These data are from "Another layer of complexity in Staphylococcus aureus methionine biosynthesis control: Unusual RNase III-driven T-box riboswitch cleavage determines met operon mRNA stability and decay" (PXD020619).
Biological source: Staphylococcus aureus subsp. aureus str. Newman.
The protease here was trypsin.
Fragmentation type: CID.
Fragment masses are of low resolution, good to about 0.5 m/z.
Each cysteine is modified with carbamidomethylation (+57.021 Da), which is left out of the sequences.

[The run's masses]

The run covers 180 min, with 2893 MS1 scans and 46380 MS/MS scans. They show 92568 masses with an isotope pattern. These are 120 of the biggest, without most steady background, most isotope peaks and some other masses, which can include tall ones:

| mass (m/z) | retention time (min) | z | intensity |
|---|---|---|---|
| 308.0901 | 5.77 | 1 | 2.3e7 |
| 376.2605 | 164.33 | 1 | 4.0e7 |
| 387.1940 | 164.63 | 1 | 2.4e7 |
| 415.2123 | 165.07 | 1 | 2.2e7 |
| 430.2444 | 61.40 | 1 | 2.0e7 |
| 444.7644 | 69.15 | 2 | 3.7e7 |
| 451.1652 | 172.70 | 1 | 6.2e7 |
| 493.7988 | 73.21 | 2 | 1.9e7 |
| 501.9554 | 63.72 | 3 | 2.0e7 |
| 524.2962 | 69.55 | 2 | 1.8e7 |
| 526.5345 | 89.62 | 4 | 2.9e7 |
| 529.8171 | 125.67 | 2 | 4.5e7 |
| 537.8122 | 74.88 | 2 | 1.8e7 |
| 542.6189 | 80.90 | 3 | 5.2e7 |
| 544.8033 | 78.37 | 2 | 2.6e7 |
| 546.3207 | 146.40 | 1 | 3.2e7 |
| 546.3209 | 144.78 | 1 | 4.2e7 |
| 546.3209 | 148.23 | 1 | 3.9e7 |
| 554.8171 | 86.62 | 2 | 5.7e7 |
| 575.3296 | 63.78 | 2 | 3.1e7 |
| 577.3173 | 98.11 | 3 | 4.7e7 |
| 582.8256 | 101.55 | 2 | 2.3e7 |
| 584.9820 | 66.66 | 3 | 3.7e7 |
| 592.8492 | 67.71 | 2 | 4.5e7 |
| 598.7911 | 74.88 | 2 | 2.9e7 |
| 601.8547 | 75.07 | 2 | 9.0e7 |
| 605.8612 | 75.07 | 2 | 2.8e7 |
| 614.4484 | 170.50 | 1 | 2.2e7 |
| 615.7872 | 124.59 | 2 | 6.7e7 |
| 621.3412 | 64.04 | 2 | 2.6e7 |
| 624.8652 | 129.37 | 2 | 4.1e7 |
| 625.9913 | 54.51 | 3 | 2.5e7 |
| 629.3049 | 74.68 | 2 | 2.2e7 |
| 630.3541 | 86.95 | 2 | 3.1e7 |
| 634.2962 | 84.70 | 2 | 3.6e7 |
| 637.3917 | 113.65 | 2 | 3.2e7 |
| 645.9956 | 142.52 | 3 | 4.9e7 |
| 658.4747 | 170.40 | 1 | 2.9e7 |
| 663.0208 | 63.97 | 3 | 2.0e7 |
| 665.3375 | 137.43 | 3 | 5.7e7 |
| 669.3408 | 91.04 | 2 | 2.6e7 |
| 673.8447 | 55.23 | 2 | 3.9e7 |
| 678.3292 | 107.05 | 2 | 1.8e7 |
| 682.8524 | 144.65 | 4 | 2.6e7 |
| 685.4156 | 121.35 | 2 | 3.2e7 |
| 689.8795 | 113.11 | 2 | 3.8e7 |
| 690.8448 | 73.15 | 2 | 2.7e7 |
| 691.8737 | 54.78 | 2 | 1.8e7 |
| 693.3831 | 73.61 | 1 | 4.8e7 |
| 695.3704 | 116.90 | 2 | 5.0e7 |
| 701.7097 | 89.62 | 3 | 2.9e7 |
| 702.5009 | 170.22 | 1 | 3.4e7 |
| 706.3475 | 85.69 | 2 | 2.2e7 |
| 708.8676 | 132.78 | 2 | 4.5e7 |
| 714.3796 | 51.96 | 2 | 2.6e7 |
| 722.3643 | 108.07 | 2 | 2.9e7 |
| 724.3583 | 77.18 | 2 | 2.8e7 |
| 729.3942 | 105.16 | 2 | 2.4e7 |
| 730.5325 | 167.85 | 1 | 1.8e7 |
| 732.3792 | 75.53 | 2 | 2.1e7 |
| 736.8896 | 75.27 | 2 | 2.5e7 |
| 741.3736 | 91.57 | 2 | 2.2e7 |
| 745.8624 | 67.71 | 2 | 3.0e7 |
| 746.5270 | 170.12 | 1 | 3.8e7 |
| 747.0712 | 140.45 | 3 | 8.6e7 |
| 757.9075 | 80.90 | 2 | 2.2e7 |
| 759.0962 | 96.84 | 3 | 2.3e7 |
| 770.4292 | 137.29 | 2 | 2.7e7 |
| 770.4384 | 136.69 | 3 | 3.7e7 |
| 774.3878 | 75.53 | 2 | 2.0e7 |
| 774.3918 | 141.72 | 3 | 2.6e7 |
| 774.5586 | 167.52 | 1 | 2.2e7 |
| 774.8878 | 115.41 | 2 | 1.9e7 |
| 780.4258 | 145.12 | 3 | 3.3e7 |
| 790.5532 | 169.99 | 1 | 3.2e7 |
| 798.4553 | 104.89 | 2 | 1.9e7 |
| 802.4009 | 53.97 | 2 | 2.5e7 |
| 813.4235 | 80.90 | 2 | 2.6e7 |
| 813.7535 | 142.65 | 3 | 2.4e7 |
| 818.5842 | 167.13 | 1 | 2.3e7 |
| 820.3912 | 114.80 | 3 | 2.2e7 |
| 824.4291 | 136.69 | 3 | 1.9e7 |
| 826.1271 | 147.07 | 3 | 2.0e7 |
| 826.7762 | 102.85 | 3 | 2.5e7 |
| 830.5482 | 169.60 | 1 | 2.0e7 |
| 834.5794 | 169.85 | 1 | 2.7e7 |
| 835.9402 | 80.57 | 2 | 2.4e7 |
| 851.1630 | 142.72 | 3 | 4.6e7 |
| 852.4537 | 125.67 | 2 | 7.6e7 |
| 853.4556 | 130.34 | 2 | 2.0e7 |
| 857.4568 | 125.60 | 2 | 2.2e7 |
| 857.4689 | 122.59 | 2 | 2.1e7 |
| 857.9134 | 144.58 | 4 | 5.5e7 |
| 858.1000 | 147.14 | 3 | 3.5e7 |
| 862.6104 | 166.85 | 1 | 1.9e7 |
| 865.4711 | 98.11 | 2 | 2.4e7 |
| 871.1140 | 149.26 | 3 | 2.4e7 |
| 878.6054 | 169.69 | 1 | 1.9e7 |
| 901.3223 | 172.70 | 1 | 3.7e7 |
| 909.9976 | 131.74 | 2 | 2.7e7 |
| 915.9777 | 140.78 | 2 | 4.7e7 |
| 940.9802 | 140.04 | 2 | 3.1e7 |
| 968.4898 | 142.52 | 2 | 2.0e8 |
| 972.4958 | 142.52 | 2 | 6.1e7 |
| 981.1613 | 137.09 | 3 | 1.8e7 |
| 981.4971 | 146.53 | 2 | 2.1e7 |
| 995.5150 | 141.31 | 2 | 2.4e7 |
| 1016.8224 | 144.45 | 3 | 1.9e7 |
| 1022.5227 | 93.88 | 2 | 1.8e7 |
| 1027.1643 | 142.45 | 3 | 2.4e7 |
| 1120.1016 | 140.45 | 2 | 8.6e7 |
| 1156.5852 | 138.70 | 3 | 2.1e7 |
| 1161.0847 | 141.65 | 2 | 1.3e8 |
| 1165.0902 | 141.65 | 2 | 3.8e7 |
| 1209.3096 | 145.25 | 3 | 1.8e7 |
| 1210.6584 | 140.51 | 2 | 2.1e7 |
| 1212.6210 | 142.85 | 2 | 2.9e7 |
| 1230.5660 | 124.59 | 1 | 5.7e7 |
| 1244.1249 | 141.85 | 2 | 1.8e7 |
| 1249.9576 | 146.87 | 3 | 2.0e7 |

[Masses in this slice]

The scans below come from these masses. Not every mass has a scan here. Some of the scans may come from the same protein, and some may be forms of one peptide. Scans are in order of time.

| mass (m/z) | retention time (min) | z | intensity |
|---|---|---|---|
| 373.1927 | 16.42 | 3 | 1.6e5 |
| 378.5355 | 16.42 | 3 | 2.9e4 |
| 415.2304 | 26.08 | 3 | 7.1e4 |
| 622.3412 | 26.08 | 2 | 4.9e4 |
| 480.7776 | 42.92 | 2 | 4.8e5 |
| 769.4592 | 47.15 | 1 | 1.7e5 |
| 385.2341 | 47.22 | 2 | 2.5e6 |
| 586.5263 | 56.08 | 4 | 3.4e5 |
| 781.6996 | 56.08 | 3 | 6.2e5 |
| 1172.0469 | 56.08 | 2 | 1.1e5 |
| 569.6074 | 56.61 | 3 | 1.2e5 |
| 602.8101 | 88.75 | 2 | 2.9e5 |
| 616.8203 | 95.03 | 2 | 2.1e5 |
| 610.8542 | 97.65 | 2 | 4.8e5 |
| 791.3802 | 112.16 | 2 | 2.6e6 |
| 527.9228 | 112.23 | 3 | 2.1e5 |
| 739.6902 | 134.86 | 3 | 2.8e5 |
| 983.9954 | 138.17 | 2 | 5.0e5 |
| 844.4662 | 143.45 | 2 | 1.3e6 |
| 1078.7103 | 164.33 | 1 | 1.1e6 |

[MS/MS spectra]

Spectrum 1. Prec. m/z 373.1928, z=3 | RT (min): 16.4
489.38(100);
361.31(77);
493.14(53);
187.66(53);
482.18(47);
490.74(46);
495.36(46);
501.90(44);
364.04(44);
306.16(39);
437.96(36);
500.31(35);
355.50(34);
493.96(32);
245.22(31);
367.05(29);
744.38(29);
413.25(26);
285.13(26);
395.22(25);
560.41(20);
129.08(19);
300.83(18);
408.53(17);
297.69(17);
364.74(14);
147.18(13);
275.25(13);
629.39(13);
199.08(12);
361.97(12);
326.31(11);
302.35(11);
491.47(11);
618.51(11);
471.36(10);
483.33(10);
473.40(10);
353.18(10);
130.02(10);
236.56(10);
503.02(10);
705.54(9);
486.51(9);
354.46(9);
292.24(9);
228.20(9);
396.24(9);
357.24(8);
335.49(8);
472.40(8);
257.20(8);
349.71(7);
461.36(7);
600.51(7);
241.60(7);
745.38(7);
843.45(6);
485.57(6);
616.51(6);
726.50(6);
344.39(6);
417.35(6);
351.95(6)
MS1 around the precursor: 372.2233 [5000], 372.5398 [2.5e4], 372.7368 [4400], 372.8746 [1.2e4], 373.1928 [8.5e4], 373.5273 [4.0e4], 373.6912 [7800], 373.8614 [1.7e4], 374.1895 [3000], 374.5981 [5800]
Matched peaks:
147.18  y1
241.60  b4-H2O^2
245.22  y4^2
275.25  y2
285.13  b2
306.16  b5-H2O^2
344.39  y6-H2O^2
353.18  y6^2
395.22  b3-H2O
413.25  b3
417.35  y7^2
471.36  y4-H2O
486.51  b8^2
489.38  y4
490.74  y8^2
500.31  b4
618.51  y5
629.39  b5
705.54  y6
744.38  b6
745.38  b6 isotope
843.45  b7
Top hit: HFQSEDVKK - very high, 99%

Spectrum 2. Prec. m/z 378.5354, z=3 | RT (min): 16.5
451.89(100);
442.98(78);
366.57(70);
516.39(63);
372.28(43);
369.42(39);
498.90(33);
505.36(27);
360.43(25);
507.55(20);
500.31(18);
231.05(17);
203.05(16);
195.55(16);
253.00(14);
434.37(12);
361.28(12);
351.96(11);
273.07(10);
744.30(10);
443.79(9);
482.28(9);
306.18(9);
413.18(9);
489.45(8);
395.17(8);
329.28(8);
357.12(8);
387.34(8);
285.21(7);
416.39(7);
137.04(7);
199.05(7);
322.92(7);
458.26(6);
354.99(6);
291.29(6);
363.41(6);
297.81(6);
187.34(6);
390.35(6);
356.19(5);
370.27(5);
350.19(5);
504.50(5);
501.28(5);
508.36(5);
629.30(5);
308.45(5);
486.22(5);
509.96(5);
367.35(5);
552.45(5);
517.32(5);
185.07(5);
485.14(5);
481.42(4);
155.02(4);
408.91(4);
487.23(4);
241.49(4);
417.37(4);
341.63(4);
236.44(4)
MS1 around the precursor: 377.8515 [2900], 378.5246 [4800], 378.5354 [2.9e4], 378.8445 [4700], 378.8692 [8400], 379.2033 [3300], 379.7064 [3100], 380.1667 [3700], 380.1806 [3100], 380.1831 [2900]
Against scan 1, the neutral mass is about 16.03 Da heavier. The peaks in common include scan 1's b2, b3, b4, b5 and b6. Moved by the same mass, divided by the ion's charge: scan 1's y2 to 291.29, y4 to 505.36, y4^2 to 253.00, y8^2 to 498.90.
Matched peaks:
155.02  y1
253.00  y4^2
285.21  b2
291.29  y2
306.18  b5-H2O^2
372.28  y3-H2O
390.35  y3
395.17  b3-H2O
413.18  b3
498.90  y8^2
500.31  b4
501.28  b4 isotope
505.36  y4
629.30  b5
744.30  b6
Top hit: HFQSEDVK[+8.0142]K[+8.0142] - very high, 99%

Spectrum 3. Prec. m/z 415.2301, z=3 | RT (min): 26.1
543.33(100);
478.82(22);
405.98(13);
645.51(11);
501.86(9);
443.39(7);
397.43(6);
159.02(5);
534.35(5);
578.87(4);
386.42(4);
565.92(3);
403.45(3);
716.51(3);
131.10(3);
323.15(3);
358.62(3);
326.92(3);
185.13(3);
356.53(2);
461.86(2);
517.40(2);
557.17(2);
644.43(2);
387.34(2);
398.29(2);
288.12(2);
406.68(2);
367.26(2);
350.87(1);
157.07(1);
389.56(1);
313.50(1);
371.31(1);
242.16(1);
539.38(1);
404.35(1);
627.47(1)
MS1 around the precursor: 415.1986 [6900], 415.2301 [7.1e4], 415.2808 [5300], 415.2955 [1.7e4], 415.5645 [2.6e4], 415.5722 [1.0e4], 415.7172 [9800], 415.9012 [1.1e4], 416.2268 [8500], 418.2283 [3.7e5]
Matched peaks:
131.10  a2
159.02  b2
405.98  b8-H2O^2
443.39  y7^2
478.82  y8^2
534.35  y9-H2O^2
543.33  y9^2
578.87  y10^2
Top hit: SAEALNNQIRK - very high, 99%

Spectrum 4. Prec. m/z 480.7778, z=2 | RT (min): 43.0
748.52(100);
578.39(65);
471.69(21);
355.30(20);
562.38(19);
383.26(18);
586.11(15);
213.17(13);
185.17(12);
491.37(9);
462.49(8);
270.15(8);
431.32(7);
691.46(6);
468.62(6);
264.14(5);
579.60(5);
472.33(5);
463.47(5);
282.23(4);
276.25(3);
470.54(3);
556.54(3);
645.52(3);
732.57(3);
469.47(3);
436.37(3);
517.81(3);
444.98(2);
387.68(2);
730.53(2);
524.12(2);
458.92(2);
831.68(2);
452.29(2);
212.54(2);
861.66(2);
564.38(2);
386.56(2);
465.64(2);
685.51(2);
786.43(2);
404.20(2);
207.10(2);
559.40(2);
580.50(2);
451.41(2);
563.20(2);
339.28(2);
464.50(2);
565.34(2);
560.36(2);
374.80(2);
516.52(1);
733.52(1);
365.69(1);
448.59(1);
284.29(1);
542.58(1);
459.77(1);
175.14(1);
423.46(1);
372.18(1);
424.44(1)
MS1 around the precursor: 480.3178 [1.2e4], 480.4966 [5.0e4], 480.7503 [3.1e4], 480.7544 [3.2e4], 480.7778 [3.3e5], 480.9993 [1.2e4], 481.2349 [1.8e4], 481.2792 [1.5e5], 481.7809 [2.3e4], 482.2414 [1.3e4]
Matched peaks:
185.17  a2
213.17  b2
270.15  b3
276.25  y2
355.30  a4
383.26  b4
431.32  y8^2
452.29  b5-H2O
471.69  p-H2O^2
491.37  y4
578.39  y5
691.46  y6
730.53  y7-H2O
748.52  y7
861.66  y8
Top hit: VLGISSQTR - very high, 99%

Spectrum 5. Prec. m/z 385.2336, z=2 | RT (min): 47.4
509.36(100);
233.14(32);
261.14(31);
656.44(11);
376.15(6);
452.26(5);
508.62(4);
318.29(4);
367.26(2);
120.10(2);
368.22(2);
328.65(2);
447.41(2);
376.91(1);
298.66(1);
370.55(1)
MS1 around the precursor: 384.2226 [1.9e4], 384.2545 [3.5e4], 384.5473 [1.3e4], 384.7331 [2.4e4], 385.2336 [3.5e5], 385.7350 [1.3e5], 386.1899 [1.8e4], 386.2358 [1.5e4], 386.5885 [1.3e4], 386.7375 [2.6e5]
Matched peaks:
120.10  immonium F
233.14  a2
261.14  b2
318.29  b3
376.15  p-H2O^2
452.26  y4
509.36  y5
656.44  y6
Top hit: IFGPVAR[+10.0083] - very high, 98%

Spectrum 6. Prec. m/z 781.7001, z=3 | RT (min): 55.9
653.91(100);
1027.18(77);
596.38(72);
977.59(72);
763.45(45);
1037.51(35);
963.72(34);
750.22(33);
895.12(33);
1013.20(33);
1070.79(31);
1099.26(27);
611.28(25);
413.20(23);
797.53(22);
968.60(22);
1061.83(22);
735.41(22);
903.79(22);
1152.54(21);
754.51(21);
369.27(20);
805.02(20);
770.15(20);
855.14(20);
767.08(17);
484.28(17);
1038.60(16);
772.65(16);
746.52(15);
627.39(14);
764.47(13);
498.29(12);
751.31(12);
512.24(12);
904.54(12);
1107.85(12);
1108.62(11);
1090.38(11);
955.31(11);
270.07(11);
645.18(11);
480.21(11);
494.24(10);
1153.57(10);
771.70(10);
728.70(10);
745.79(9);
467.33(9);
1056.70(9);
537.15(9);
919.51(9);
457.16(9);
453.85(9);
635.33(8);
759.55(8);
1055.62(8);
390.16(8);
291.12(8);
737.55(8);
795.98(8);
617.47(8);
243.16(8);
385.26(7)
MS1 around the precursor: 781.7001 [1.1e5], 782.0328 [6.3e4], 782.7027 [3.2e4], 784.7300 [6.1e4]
Matched peaks:
291.12  y3
390.16  y4
453.85  b7^2
537.15  y5 or b14^3
596.38  b10^2
617.47  b5-H2O
635.33  b5
653.91  b11^2
735.41  y7
750.22  b6
751.31  b6 isotope
754.51  b13^2
795.98  b14-H2O^2
797.53  y15^2
805.02  b14^2
855.14  y16^2
895.12  b16-H2O^2
903.79  b16^2
919.51  y17^2
977.59  b17^2
1027.18  b18^2
1037.51  y10
1038.60  y10 isotope
1070.79  b19^2
1099.26  b20^2
1152.54  y11
1153.57  y11 isotope
Top hit: AYRDEDRVADDSNTPTFVSGK - very high, 99%

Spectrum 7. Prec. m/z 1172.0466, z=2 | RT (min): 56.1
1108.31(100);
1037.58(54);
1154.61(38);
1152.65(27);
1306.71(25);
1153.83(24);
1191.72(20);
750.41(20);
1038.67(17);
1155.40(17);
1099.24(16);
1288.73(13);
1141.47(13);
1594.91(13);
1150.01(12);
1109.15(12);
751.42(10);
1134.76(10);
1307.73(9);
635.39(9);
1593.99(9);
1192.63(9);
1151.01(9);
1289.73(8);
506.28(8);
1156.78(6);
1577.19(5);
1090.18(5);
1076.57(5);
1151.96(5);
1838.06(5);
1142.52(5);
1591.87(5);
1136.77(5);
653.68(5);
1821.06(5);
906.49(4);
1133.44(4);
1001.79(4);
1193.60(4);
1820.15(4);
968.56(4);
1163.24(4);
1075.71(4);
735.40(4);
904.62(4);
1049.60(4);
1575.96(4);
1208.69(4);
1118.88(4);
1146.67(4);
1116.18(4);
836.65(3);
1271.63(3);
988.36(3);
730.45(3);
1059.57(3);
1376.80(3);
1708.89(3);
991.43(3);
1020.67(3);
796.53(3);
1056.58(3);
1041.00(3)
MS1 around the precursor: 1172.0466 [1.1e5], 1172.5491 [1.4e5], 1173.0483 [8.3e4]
Same neutral mass as scan 6, in a different charge state and at about the same time. Shared peaks include that scan's b5, b6, b20^2, y7, y10 and y11.
Matched peaks:
506.28  b4
635.39  b5
735.40  y7
750.41  b6
751.42  b6 isotope
836.65  y8
906.49  b7
1020.67  y10-NH3
1037.58  y10
1038.67  y10 isotope
1059.57  b9-NH3
1076.57  b9
1099.24  b20^2
1136.77  y20^2
1152.65  y11
1153.83  y11 isotope
1163.24  p-H2O^2
1191.72  b10
1192.63  b10 isotope
1288.73  b11-H2O
1289.73  b11-H2O isotope
1306.71  b11
1307.73  b11 isotope
1376.80  b12-NH3
1575.96  y15-H2O
1591.87  b14-NH3
1593.99  y15
1708.89  y16
1838.06  y17
Top hit: AYRDEDRVADDSNTPTFVSGK - very high, 99%

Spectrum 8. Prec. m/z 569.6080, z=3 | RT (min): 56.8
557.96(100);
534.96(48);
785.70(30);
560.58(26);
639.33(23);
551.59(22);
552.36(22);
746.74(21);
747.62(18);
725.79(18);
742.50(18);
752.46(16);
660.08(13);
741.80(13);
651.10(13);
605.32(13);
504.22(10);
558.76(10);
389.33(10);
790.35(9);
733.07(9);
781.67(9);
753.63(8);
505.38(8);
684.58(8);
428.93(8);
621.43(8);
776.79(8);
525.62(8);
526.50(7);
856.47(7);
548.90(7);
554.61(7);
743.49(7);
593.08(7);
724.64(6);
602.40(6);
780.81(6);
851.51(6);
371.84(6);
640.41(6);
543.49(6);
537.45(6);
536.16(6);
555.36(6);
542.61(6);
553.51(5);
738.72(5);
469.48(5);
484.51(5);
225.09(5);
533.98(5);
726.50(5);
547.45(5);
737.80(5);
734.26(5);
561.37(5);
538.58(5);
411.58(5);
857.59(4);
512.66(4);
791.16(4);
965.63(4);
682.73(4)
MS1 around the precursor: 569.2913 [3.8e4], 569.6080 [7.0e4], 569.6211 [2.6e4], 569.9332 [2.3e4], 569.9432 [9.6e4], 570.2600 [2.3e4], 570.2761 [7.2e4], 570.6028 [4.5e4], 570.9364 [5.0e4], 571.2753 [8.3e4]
Matched peaks:
225.09  b2
389.33  y4
428.93  y8^2
504.22  y5
534.96  y10^2
602.40  b11^2
605.32  y6
639.33  b6
640.41  b6 isotope
651.10  b12-H2O^2
660.08  b12^2
684.58  y13^2
733.07  y14-H2O^2
741.80  y14^2
742.50  y7
752.46  b7 or b14^2
785.70  y15^2
851.51  b8
856.47  y8
857.59  y8 isotope
965.63  b9
Top hit: HSDIADLVNHTN[+0.9840]GQGK - very high, 98%

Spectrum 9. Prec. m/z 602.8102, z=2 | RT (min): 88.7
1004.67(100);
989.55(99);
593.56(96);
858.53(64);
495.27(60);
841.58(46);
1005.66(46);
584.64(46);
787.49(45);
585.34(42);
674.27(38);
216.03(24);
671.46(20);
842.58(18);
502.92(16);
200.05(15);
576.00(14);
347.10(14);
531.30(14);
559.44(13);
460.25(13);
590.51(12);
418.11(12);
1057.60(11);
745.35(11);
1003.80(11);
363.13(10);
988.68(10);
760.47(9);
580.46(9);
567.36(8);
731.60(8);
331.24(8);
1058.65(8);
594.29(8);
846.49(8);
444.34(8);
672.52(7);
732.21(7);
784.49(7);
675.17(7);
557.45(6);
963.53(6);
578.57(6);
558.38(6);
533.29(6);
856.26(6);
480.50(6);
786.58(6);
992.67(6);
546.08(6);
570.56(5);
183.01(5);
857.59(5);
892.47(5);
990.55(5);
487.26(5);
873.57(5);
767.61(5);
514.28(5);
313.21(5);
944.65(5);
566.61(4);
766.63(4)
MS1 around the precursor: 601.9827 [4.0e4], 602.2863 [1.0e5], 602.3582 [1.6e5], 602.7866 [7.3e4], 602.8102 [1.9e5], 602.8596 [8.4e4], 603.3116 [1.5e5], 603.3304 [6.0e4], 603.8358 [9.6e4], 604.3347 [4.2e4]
Matched peaks:
216.03  b2
313.21  y3
347.10  b3
418.11  b4
460.25  y4
495.27  y9^2
514.28  b5-NH3
531.30  b5
559.44  y10^2 or y5
593.56  p-H2O^2
674.27  y6
675.17  y6 isotope
745.35  b7
787.49  y7
858.53  y8
892.47  b8
963.53  b9
989.55  y9
990.55  y9 isotope
Top hit: SQMALDVFASK[+8.0142] - very high, 99%

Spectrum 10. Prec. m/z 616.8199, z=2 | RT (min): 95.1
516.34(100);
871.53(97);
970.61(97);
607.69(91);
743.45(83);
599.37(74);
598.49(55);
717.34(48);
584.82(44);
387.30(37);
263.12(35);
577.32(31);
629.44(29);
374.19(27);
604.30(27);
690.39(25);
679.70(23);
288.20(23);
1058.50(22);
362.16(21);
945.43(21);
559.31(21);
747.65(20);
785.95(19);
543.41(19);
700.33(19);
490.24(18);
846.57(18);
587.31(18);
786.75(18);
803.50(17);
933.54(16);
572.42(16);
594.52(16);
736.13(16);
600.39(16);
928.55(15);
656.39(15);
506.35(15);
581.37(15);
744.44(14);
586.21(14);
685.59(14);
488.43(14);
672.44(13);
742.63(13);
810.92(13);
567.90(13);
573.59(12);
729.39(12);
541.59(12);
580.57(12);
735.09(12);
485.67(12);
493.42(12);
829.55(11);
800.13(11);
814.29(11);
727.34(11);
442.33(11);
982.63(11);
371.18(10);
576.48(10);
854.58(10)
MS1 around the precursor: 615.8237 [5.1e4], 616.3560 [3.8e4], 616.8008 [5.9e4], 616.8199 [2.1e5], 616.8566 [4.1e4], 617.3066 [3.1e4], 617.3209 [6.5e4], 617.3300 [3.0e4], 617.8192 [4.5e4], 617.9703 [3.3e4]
Matched peaks:
263.12  b2
288.20  y2
362.16  b3
387.30  y3
490.24  b4
516.34  y4
559.31  y9^2
586.21  b5-H2O
604.30  b5
607.69  p-H2O^2
629.44  y5
700.33  b6-NH3
717.34  b6
743.45  y6
744.44  y6 isotope
871.53  y7
945.43  b8
970.61  y8
1058.50  b9
Top hit: DM[+15.9949]VQNIEVLR - very high, 99%

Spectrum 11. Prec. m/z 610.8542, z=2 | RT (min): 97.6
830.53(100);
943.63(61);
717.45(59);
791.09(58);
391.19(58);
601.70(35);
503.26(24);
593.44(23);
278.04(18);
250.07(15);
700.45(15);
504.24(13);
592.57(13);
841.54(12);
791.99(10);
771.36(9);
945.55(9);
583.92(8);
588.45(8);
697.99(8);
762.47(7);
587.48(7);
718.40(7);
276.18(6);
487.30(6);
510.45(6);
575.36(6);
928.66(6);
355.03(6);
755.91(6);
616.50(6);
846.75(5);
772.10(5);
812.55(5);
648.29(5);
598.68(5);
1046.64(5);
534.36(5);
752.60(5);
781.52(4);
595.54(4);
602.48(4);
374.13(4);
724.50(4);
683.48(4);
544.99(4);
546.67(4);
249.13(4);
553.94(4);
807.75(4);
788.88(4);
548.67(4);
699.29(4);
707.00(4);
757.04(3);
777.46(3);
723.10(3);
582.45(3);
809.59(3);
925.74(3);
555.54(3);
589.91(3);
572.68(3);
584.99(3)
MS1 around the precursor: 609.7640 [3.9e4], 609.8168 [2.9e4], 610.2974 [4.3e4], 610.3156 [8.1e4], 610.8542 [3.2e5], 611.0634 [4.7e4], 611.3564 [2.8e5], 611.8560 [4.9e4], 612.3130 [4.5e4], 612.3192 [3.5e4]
Matched peaks:
250.07  a2
276.18  y2
278.04  b2
374.13  b3-NH3
391.19  b3
487.30  b4-NH3
503.26  y4
504.24  b4
601.70  p-H2O^2
616.50  y5
700.45  b6-H2O
717.45  y6
812.55  y7-H2O
830.53  y7
943.63  y8
945.55  b8
1046.64  b9
Top hit: NYILTLNLTR - very high, 99%

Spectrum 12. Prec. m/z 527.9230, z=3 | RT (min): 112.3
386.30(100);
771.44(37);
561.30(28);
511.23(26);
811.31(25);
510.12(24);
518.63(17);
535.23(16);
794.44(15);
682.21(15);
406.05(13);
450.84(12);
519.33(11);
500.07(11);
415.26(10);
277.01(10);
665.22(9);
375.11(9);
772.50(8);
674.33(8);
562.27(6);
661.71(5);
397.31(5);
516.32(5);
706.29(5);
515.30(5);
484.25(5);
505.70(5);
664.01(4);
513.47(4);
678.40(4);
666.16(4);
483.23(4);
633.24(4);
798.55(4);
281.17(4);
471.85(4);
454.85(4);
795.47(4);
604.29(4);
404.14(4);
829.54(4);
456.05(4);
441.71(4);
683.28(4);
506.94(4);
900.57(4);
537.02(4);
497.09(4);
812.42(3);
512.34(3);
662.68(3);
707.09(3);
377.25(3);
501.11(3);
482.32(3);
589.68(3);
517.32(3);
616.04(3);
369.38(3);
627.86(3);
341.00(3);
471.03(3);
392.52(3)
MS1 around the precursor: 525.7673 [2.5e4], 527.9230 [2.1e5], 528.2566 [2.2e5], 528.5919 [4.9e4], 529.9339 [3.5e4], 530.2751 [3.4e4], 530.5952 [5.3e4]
Matched peaks:
375.11  y3
386.30  y6^2
404.14  b4
406.05  b7^2
450.84  y7^2
511.23  b9^2
535.23  b5
561.30  y4
562.27  y4 isotope
674.33  y5
682.21  b6 or y11^2
771.44  y6
772.50  y6 isotope
811.31  b7
812.42  b7 isotope
900.57  y7
Top hit: FANAMFEPLWNNK - very high, 99%

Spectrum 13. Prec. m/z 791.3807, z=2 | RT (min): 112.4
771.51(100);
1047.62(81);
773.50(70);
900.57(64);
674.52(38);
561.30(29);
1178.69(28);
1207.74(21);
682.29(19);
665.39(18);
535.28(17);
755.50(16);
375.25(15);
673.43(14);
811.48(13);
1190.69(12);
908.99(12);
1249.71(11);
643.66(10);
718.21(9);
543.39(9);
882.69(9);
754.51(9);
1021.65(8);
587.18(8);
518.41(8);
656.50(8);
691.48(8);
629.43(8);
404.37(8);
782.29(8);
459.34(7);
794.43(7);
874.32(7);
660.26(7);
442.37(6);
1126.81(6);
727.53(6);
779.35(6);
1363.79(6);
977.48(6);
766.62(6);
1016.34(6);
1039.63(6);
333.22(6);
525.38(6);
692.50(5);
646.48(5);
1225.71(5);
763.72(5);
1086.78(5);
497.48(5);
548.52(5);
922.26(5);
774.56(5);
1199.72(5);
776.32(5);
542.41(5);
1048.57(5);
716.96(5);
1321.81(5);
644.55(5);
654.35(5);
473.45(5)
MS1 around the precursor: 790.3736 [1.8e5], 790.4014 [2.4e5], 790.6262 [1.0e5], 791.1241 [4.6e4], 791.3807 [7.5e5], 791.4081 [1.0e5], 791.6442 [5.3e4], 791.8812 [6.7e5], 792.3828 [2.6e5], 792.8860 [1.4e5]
Same neutral mass as scan 12, in a different charge state and at about the same time. Shared peaks include that scan's b4, b5, b7, y3, y4, y5, y6 and y7.
Matched peaks:
333.22  b3
375.25  y3
404.37  b4
518.41  b5-NH3
535.28  b5
543.39  y4-H2O
561.30  y4
656.50  y5-H2O
665.39  b6-NH3
673.43  y11-H2O^2
674.52  y5
682.29  b6 or y11^2
718.21  y12^2
754.51  y6-NH3
771.51  y6
794.43  b7-NH3
811.48  b7
900.57  y7
1021.65  b9
1047.62  y8
1048.57  y8 isotope
1178.69  y9
1190.69  b10-NH3
1207.74  b10
1249.71  y10
1321.81  b11
1363.79  y11
Top hit: FANAMFEPLWNNK - very high, 99%

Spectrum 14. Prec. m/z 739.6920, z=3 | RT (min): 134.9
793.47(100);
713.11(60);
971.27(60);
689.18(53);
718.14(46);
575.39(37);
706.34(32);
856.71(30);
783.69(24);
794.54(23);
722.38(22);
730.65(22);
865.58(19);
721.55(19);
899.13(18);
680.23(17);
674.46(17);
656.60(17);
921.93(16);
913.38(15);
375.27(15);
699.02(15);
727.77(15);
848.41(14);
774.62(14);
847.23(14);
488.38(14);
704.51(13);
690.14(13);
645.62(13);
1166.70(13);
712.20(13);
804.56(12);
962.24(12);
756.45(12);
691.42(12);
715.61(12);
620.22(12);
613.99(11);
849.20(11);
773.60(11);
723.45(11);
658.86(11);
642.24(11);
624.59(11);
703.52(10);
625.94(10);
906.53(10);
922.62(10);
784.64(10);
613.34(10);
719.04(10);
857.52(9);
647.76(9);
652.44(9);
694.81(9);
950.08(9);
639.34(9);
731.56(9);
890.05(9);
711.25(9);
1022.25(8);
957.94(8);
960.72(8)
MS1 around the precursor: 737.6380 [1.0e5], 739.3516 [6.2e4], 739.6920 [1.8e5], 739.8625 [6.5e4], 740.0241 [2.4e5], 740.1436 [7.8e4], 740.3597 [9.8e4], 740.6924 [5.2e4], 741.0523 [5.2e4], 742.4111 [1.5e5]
Matched peaks:
375.27  y3
488.38  y4
575.39  y5
652.44  b5
656.60  b10^2
706.34  y6
713.11  b11^2
756.45  b12^2
783.69  y13^2
793.47  y7
794.54  y7 isotope
865.58  b14^2
906.53  y8
921.93  b15^2
957.94  b16^2
971.27  y16^2
1022.25  b17^2
Top hit: FEDLFSKEEWLSMSLAER - very high, 99%

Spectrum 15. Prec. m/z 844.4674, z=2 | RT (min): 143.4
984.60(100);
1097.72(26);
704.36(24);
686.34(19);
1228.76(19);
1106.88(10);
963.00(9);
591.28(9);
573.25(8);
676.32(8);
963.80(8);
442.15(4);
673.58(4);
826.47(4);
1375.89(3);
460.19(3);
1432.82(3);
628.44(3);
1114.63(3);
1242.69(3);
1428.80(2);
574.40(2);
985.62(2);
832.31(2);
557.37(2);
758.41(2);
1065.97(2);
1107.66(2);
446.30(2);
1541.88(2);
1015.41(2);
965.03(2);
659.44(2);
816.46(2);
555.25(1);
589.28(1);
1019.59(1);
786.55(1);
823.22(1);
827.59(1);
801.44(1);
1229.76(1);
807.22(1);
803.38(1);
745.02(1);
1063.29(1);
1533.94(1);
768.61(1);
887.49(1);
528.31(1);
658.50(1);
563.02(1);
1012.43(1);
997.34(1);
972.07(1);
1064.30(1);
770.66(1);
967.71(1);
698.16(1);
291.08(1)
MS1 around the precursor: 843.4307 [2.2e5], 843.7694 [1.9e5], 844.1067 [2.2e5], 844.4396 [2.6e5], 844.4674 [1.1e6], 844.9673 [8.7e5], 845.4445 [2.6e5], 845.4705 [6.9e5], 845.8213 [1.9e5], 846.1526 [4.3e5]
Matched peaks:
442.15  b5-H2O
446.30  y3
460.19  b5
557.37  y4-NH3
573.25  b6-H2O
574.40  y4
591.28  b6
673.58  y5
676.32  a7
686.34  b7-H2O
704.36  b7
786.55  y6
801.44  b8
984.60  y8
985.62  y8 isotope
1097.72  y9
1114.63  b11
1228.76  y10
1229.76  y10 isotope
1242.69  b12
1375.89  y11
1428.80  b13
1432.82  y12
1541.88  b14
Top hit: GPTGFMIPTIVQWLK - very high, 99%

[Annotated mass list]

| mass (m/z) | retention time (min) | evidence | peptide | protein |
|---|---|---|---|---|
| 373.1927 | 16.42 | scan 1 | HFQSEDVKK | zwf |
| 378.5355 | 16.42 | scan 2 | HFQSEDVK[+8.0142]K[+8.0142] | zwf |
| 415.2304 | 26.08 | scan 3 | SAEALNNQIRK | zwf |
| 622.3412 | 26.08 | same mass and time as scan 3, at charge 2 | SAEALNNQIRK | zwf |
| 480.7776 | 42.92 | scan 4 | VLGISSQTR | rsbU |
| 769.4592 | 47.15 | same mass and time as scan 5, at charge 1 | IFGPVAR[+10.0083] | rplN |
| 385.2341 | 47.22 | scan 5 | IFGPVAR[+10.0083] | rplN |
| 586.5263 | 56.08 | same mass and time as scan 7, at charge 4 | AYRDEDRVADDSNTPTFVSGK | zwf |
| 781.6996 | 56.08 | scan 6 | AYRDEDRVADDSNTPTFVSGK | zwf |
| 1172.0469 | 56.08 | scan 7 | AYRDEDRVADDSNTPTFVSGK | zwf |
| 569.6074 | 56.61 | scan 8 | HSDIADLVNHTN[+0.9840]GQGK | ampA |
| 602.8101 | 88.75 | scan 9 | SQMALDVFASK[+8.0142] | ackA |
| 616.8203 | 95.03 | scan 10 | DM[+15.9949]VQNIEVLR | zwf |
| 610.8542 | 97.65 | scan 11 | NYILTLNLTR | rsbU |
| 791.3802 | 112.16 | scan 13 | FANAMFEPLWNNK | zwf |
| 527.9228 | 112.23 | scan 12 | FANAMFEPLWNNK | zwf |
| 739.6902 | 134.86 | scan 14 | FEDLFSKEEWLSMSLAER | Uncharacterized protein (A0A0H3KIR9) |
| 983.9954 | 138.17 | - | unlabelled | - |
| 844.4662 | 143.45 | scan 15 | GPTGFMIPTIVQWLK | ampA |
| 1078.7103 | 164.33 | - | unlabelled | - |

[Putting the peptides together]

- Scans 1, 2, 3, 6, 7, 10, 12 and 13: 5 peptides of Glucose-6-phosphate 1-dehydrogenase (zwf, A0A0H3KGM7). These scans cover residues 160-170, 187-209, 278-286 and 305-325 of its 494 residues.
- Scans 4 and 11: 2 peptides of Sigma factor sigB regulation protein (rsbU, A0A0H3KE27). These scans cover residues 51-60 and 244-252 of its 333 residues.
- Scans 8 and 15: 2 peptides of Probable cytosol aminopeptidase (ampA, A0A0H3K700). These scans cover residues 422-437 and 475-489 of its 491 residues.